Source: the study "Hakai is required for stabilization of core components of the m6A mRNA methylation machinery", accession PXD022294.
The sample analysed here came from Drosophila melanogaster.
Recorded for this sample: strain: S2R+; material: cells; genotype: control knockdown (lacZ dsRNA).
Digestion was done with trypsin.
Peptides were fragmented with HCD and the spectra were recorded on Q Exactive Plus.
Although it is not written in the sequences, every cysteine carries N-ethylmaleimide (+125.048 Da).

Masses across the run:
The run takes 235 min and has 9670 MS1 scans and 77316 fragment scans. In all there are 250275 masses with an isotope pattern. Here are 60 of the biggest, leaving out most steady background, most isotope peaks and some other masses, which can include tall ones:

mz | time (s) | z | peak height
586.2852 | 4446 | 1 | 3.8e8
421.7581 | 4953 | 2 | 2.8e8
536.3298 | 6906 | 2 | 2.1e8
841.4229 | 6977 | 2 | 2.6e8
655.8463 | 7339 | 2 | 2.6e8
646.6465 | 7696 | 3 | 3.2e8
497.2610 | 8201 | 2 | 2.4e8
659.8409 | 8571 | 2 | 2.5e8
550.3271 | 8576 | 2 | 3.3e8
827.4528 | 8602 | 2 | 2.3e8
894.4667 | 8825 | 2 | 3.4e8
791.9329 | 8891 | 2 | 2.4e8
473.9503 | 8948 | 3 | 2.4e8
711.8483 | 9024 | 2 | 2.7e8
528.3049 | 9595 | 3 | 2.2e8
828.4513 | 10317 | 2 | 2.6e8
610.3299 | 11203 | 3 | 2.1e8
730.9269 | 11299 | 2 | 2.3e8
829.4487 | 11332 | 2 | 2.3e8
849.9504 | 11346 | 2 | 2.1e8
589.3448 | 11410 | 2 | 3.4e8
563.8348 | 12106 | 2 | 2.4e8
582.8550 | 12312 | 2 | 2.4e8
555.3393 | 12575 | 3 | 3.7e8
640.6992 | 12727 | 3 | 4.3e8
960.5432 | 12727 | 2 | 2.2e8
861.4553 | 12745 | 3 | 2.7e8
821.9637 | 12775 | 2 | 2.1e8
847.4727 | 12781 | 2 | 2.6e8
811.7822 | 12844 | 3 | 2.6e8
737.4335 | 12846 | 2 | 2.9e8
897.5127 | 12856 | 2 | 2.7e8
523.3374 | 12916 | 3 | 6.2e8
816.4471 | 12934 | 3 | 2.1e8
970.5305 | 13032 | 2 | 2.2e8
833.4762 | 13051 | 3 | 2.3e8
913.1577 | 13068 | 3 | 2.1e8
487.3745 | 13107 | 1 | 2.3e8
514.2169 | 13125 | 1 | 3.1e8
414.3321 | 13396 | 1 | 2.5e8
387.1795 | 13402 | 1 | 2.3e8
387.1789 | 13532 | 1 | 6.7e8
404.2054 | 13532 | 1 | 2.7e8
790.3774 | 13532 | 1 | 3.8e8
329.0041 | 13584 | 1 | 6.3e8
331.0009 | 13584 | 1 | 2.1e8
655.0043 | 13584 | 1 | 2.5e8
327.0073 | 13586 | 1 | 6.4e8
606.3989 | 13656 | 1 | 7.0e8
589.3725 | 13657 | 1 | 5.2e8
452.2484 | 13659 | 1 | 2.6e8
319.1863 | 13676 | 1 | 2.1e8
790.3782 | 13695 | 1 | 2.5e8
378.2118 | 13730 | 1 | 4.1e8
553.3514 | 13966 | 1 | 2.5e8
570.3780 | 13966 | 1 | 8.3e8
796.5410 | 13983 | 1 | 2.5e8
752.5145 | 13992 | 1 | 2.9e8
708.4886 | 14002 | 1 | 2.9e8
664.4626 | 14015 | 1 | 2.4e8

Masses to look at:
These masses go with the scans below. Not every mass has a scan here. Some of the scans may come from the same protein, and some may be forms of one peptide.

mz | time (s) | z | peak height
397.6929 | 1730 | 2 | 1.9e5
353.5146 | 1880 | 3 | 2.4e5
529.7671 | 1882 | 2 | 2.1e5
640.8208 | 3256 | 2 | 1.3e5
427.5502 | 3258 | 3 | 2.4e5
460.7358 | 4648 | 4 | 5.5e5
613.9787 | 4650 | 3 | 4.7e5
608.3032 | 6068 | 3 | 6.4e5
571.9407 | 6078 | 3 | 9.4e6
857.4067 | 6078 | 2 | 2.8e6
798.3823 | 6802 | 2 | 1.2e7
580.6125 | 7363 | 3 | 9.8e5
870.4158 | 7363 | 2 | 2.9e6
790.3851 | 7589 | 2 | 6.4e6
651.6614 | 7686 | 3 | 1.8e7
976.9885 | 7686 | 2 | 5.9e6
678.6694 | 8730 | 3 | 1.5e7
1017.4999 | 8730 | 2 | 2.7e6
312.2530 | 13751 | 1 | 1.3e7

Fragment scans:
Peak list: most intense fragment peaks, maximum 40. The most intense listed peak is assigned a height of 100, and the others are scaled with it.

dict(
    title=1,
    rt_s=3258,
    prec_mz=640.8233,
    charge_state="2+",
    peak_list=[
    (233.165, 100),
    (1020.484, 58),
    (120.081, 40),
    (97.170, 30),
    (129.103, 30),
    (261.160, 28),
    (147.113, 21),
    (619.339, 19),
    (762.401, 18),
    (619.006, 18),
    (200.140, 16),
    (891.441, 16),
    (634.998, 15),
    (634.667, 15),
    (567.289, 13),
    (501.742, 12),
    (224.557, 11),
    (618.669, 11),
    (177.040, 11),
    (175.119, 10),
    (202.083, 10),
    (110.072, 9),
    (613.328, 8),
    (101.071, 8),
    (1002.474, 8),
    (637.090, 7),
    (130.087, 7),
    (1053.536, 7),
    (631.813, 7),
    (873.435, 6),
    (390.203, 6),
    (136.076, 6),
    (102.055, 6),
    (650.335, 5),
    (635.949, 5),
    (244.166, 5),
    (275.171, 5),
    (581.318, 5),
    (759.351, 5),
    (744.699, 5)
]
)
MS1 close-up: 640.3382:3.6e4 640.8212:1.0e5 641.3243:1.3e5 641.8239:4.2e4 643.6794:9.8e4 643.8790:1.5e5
Proposed peptide: FIEESDAKVDK, 90%
Source protein: ABC-type glutathione-S-conjugate transporter (MRP, Q8T9C5)
Fragment matches:
102.06  imm. E
120.08  imm. F
129.10  y1-H2O
130.09  y1-NH3
147.11  y1
200.14  int AK
233.17  a2
261.16  b2
390.20  b3
501.74  b9-NH3++
567.29  y10++
631.81  precursor-H2O++
762.40  y7
873.44  y8-H2O
891.44  y8
1002.47  b9-NH3
1020.48  y9

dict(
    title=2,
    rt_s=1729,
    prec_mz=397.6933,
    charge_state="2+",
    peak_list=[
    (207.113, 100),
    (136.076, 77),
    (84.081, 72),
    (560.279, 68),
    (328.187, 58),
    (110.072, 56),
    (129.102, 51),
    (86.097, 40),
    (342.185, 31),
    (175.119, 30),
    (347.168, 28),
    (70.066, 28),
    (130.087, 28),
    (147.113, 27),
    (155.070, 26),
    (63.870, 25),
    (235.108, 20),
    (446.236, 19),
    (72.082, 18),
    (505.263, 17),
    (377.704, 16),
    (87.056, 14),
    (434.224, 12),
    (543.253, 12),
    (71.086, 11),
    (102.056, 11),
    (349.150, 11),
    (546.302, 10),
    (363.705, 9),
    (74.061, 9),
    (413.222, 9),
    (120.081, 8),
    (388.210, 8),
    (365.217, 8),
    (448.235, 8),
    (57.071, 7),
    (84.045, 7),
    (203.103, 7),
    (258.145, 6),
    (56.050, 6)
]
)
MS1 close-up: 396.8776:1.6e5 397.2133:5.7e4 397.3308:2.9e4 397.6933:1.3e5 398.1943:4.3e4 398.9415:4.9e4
Proposed peptide: AYNVGDR, 95%
Source protein: ABC-type glutathione-S-conjugate transporter (MRP, Q8T9C5)
Fragment matches:
72.08  imm. V
87.06  imm. N
136.08  imm. Y
175.12  y1
207.11  a2
235.11  b2
347.17  y3
349.15  b3
446.24  y4
543.25  y5-NH3
560.28  y5

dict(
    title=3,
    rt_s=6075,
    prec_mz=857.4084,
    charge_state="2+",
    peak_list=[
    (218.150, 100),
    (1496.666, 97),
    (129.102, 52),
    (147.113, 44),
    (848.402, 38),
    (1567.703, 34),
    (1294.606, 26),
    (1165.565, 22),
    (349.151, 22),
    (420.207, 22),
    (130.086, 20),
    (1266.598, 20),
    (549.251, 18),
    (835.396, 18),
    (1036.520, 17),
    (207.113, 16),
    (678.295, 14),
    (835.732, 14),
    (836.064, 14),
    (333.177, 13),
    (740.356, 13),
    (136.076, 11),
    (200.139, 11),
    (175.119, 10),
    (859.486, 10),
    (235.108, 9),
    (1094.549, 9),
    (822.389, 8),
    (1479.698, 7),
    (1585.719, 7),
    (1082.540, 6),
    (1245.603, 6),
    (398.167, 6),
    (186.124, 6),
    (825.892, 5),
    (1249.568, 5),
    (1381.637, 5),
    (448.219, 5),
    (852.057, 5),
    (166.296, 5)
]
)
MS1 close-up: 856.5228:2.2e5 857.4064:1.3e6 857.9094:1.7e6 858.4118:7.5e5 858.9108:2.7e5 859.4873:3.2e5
Compared with scan 2, this peptide measures about 919.43 Da heavier. Shared peaks include scan 2's b2 and b3. Moved by the same mass: that scan's y1 to 1094.55 (y9 here), y3 to 1266.60 (y11 here), y5 to 1479.70 (y13 here).
Proposed peptide: AYNVGDRFIEESDAK, 99%
Source protein: ABC-type glutathione-S-conjugate transporter (MRP, Q8T9C5)
Fragment matches:
129.10  y1-H2O
130.09  y1-NH3
136.08  imm. Y
147.11  y1
200.14  y2-H2O
207.11  a2
218.15  y2
235.11  b2
333.18  y3
349.15  b3
420.21  y4
448.22  b4
549.25  y5
678.30  y6
740.36  y13++
848.40  precursor-H2O++
1036.52  b9
1094.55  y9
1165.57  b10
1249.57  y11-NH3
1266.60  y11
1294.61  b11
1381.64  b12
1479.70  y13
1496.67  b13
1567.70  b14

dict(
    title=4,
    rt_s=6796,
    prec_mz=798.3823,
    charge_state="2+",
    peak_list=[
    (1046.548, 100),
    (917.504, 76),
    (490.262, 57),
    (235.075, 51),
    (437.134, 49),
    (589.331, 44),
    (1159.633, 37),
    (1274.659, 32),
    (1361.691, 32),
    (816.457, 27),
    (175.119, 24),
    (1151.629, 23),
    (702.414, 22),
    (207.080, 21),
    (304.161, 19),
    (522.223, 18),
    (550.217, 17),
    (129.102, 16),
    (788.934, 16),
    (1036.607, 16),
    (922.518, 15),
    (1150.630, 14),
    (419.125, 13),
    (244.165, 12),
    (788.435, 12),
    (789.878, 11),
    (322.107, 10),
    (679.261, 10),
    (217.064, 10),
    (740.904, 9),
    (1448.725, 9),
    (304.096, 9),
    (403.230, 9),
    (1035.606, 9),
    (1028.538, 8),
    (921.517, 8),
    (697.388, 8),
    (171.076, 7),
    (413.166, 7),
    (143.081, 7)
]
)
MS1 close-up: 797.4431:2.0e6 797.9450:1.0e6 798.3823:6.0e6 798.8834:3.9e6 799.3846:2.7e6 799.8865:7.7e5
Proposed peptide: M(+15.99)SSDIETNIVSVER, 99%
Source protein: ABC-type glutathione-S-conjugate transporter (MRP, Q8T9C5)
Fragment matches:
171.08  b2-CH4SO
175.12  y1
207.08  a2
217.06  b2-H2O
235.08  b2
304.10  b3-H2O
304.16  y2
322.11  b3
403.23  y3
419.13  b4-H2O
437.13  b4
490.26  y4
522.22  a5
550.22  b5
589.33  y5
679.26  b6
702.41  y6
816.46  y7
917.50  y8
1028.54  y9-H2O
1046.55  y9
1159.63  y10
1274.66  y11
1361.69  y12
1448.73  y13

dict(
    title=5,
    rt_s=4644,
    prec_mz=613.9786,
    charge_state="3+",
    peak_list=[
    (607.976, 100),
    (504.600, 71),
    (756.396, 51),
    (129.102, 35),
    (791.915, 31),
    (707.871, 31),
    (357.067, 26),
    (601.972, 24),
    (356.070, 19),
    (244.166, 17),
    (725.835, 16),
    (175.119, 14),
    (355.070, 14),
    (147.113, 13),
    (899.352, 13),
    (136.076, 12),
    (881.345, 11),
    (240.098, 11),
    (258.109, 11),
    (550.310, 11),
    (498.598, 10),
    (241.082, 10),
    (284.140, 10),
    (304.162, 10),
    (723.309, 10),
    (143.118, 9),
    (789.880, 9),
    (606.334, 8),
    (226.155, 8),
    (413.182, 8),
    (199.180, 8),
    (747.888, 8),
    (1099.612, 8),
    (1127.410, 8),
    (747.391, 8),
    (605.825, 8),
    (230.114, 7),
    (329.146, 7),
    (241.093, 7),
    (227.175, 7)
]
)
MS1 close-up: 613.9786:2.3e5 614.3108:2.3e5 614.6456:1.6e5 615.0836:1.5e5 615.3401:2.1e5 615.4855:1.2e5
Proposed peptide: QEAPWELEQDKNKPK, 90%
Source protein: ABC-type glutathione-S-conjugate transporter (MRP, Q8T9C5)
Fragment matches:
129.10  y1-H2O
147.11  y1
226.16  y2-H2O
230.11  a2
240.10  b2-H2O
241.08  b2-NH3
244.17  y2
258.11  b2
284.14  int PW
329.15  b3
413.18  int PWE
504.60  y12+++
550.31  y9++
605.83  y10-H2O++
607.98  precursor-H2O+++
707.87  y11++
723.31  b6-H2O
725.84  b12-H2O++
747.39  y12-H2O++
747.89  y12-NH3++
756.40  y12++
789.88  b13-H2O++
791.92  y13++
1099.61  y9

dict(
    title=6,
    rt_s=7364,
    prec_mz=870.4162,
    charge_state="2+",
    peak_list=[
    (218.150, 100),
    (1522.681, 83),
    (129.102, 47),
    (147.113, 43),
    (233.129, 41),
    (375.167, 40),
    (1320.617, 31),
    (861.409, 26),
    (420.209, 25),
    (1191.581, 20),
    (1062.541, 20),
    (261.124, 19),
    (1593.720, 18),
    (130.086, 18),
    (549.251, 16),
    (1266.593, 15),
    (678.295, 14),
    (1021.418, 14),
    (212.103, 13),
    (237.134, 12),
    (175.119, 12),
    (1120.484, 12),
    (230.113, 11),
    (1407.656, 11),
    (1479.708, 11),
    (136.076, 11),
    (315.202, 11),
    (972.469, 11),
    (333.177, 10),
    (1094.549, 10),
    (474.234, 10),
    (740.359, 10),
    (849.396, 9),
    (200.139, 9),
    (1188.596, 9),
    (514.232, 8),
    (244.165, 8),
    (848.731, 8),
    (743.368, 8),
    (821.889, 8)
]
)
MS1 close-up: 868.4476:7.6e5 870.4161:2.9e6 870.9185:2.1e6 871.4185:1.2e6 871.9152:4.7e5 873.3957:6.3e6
Relative to scan 3, the neutral mass is about 26.02 Da heavier. Recurring here: scan 3's y3, y4, y5, y6, y9, y11, y13 and y13++. Moved by the same mass: scan 3's b2 to 261.12, b3 to 375.17, b4 to 474.23, b9 to 1062.54, b10 to 1191.58.
Proposed peptide: (+26.02)-AYNVGDRFIEESDAK, 85%
Source protein: ABC-type glutathione-S-conjugate transporter (MRP, Q8T9C5)
Fragment matches:
129.10  y1-H2O
130.09  y1-NH3
136.08  imm. Y
147.11  y1
200.14  y2-H2O
218.15  y2
233.13  a2
261.12  b2
333.18  y3
375.17  b3
420.21  y4
474.23  b4
514.23  b5-NH3
549.25  y5
678.30  y6
740.36  y13++
821.89  y14++
861.41  precursor-H2O++
1062.54  b9
1094.55  y9
1191.58  b10
1266.59  y11
1320.62  b11
1407.66  b12
1479.71  y13
1522.68  b13
1593.72  b14

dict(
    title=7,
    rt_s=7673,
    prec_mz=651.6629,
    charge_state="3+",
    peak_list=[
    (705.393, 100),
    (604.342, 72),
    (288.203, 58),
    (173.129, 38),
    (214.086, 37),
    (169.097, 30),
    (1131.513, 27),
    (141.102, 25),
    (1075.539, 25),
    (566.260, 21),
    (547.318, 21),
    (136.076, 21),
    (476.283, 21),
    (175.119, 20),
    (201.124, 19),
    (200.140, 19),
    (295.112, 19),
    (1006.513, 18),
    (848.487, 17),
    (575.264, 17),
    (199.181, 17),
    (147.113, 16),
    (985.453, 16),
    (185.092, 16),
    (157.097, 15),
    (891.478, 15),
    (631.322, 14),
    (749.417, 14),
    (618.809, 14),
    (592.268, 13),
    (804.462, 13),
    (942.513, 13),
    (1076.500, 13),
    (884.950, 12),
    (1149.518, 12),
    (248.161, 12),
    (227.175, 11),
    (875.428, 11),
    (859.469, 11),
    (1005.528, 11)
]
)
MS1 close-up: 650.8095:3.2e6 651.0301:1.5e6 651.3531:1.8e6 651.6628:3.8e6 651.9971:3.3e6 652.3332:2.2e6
Proposed peptide: SPIYSHFSETVTGASTIR, 90%
Source protein: ABC-type glutathione-S-conjugate transporter (MRP, Q8T9C5)
Fragment matches:
136.08  imm. Y
157.10  a2
173.13  int TV-CO
175.12  y1
185.09  b2
201.12  int TV
288.20  y2
476.28  y4
547.32  y5
566.26  b10-H2O++
575.26  b10++
604.34  y6
705.39  y7
804.46  y8
884.95  y16++
1131.51  b10-H2O
1149.52  b10

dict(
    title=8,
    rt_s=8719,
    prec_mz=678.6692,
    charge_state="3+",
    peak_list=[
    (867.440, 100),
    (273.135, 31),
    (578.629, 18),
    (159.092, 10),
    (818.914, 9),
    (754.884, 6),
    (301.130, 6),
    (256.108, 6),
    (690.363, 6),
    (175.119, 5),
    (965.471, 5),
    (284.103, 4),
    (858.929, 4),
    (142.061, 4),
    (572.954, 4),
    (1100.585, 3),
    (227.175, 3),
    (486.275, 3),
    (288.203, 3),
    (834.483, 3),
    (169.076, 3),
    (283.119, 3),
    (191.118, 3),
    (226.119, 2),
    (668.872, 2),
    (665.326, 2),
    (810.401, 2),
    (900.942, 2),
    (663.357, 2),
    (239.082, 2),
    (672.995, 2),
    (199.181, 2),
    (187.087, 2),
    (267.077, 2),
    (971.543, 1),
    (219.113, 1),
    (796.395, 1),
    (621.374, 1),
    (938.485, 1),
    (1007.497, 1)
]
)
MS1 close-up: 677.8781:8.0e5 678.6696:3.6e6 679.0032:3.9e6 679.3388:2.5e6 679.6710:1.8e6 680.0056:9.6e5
Proposed peptide: NWPQEGRVEFQNFQVR, 90%
Source protein: ABC-type glutathione-S-conjugate transporter (MRP, Q8T9C5)
Fragment matches:
159.09  imm. W
175.12  y1
226.12  int PQ
273.14  a2
283.12  b2-H2O
284.10  b2-NH3
301.13  b2
578.63  y14+++
663.36  y5
673.00  precursor-NH3+++
690.36  y11++
754.88  y12++
810.40  y13-NH3++
818.91  y13++
858.93  y14-NH3++
867.44  y14++
938.49  y7

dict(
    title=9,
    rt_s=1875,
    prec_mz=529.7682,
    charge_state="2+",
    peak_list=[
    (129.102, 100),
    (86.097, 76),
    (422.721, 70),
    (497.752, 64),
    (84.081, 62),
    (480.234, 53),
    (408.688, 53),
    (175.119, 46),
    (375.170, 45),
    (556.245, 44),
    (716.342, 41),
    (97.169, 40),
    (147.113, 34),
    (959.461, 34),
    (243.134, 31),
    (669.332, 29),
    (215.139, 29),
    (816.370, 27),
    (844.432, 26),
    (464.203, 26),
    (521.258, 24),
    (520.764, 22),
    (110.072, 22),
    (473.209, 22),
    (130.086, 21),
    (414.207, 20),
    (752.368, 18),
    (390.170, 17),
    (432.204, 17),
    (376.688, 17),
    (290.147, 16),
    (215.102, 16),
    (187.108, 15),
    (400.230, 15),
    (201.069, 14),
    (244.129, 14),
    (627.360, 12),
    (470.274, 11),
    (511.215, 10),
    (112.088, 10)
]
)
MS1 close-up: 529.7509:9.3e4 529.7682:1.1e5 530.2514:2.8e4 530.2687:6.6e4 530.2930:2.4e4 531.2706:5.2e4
Proposed peptide: VDKNQVCK, 99%
Source protein: ABC-type glutathione-S-conjugate transporter (MRP, Q8T9C5)
Fragment matches:
84.08  imm. K-NH3
129.10  y1-H2O
130.09  y1-NH3
147.11  y1
187.11  a2
215.10  b2
375.17  y2
414.21  y6-NH3++
422.72  y6++
470.27  int KNQV
480.23  y7++
520.76  precursor-H2O++
521.26  precursor-NH3++
716.34  y5
844.43  y6
959.46  y7
Likely interfering peptide: IEM(+15.99)LHEDR (2+, m/z 529.75): y1 175.12, b2 243.13, y2 290.15, b3 390.17, y4 556.25, y5 669.33, y6 816.37

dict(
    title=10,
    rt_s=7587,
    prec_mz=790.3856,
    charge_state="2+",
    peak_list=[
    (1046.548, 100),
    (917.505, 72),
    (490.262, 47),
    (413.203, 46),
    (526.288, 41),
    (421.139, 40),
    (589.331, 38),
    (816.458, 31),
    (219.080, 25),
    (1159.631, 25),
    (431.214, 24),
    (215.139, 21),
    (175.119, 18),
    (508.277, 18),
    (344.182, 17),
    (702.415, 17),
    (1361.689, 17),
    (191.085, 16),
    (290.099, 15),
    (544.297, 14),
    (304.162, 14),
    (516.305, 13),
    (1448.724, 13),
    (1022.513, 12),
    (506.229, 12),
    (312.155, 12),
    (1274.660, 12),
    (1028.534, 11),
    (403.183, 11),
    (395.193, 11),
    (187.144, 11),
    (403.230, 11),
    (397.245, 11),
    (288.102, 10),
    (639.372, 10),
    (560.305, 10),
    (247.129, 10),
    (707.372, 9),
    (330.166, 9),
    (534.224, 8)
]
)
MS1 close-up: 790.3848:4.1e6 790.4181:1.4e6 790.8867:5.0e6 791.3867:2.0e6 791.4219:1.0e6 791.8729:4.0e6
Against scan 4, this peptide measures about 15.99 Da lighter. Shared peaks include scan 4's y6, y7, y8, y9, y10, y11, y12 and y13. Moved by the same mass: scan 4's b2 to 219.08, b4 to 421.14, b5 to 534.22.
Proposed peptide: MSSDIETNIVSVER, 99%
Source protein: ABC-type glutathione-S-conjugate transporter (MRP, Q8T9C5)
Fragment matches:
175.12  y1
191.09  a2
219.08  b2
288.10  b3-H2O
290.10  int SSD
304.16  y2
344.18  int IET
403.18  int SSDI
403.23  y3
421.14  b4
490.26  y4
506.23  a5
534.22  b5
589.33  y5
702.42  y6
816.46  y7
917.51  y8
1028.53  y9-H2O
1046.55  y9
1159.63  y10
1274.66  y11
1361.69  y12
1448.72  y13

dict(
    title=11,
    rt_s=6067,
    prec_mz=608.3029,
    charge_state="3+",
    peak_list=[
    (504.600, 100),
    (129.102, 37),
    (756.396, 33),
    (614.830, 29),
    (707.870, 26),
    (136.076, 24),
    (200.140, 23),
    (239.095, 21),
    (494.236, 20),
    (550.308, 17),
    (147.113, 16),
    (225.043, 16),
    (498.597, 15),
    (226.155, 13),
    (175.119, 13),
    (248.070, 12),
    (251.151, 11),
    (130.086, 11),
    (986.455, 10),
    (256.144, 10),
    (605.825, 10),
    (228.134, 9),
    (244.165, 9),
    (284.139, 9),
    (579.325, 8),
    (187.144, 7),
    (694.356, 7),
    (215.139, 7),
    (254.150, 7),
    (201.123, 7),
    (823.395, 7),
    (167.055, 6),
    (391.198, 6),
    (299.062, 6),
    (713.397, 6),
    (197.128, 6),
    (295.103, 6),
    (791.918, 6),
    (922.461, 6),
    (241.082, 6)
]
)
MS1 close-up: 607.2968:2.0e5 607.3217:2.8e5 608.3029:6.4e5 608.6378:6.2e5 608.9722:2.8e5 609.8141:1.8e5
Relative to scan 5, the neutral mass is about 17.03 Da lighter. Shared peaks include that scan's y1, y2, y9++, y11++, y12++, y12+++ and y13++. Moved by the same mass: scan 5's b2 to 241.08.
Proposed peptide: (-17.03)-QEAPWELEQDKNKPK, 99%
Source protein: ABC-type glutathione-S-conjugate transporter (MRP, Q8T9C5)
Fragment matches:
129.10  y1-H2O
130.09  y1-NH3
147.11  y1
226.16  y2-H2O
241.08  b2
244.17  y2
504.60  y12+++
550.31  y9++
605.83  y10-H2O++
614.83  y10++
707.87  y11++
756.40  y12++
791.92  y13++

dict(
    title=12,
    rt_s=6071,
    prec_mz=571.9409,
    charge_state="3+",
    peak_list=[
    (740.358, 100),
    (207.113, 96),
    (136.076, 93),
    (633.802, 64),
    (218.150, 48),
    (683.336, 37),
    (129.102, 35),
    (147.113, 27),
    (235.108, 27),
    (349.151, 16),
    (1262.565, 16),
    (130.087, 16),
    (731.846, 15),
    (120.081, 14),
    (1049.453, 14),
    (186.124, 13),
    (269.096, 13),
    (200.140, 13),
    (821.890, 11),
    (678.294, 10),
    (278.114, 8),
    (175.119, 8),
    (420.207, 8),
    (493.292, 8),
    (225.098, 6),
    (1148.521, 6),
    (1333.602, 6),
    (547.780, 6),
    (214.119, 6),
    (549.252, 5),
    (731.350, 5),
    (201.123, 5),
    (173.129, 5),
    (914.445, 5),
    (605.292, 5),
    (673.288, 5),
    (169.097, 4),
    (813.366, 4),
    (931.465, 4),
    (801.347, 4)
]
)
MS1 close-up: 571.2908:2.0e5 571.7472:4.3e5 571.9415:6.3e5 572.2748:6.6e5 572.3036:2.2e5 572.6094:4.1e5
The same neutral mass as scan 3, in a different charge state and at about the same time. Recurring here: scan 3's b2, b3, y1, y2, y4, y5, y6 and y13++.
Proposed peptide: AYNVGDRFIEESDAK, 99%
Source protein: ABC-type glutathione-S-conjugate transporter (MRP, Q8T9C5)
Fragment matches:
120.08  imm. F
129.10  y1-H2O
130.09  y1-NH3
136.08  imm. Y
147.11  y1
186.12  int NV-CO
200.14  y2-H2O
201.12  y2-NH3
207.11  a2
214.12  int NV
218.15  y2
235.11  b2
278.11  int YN
349.15  b3
420.21  y4
547.78  y9++
549.25  y5
605.29  y10++
633.80  y11++
678.29  y6
683.34  y12++
731.35  y13-H2O++
731.85  y13-NH3++
740.36  y13++
821.89  y14++

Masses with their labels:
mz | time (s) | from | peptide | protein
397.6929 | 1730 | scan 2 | AYNVGDR | MRP
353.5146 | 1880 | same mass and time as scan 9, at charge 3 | VDKNQVCK | MRP
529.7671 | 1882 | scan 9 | VDKNQVCK | MRP
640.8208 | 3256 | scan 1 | FIEESDAKVDK | MRP
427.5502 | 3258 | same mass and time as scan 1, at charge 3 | FIEESDAKVDK | MRP
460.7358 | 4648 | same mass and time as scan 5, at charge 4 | QEAPWELEQDKNKPK | MRP
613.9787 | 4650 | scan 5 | QEAPWELEQDKNKPK | MRP
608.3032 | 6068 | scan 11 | (-17.03)-QEAPWELEQDKNKPK | MRP
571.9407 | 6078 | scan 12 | AYNVGDRFIEESDAK | MRP
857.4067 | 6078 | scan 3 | AYNVGDRFIEESDAK | MRP
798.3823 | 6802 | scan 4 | M(+15.99)SSDIETNIVSVER | MRP
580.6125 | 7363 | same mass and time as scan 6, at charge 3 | (+26.02)-AYNVGDRFIEESDAK | MRP
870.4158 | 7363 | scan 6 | (+26.02)-AYNVGDRFIEESDAK | MRP
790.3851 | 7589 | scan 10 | MSSDIETNIVSVER | MRP
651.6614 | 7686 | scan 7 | SPIYSHFSETVTGASTIR | MRP
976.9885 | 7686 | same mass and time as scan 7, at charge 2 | SPIYSHFSETVTGASTIR | MRP
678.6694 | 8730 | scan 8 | NWPQEGRVEFQNFQVR | MRP
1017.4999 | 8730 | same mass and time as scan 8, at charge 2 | NWPQEGRVEFQNFQVR | MRP
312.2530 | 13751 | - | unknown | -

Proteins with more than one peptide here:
- Scans 1, 2, 3, 4, 5, 6, 7, 8, 9, 10, 11 and 12: 8 peptides of ABC-type glutathione-S-conjugate transporter (MRP, Q8T9C5). These scans cover residues 1165-1205, 1265-1278 and 1287-1317 of its 1548 residues.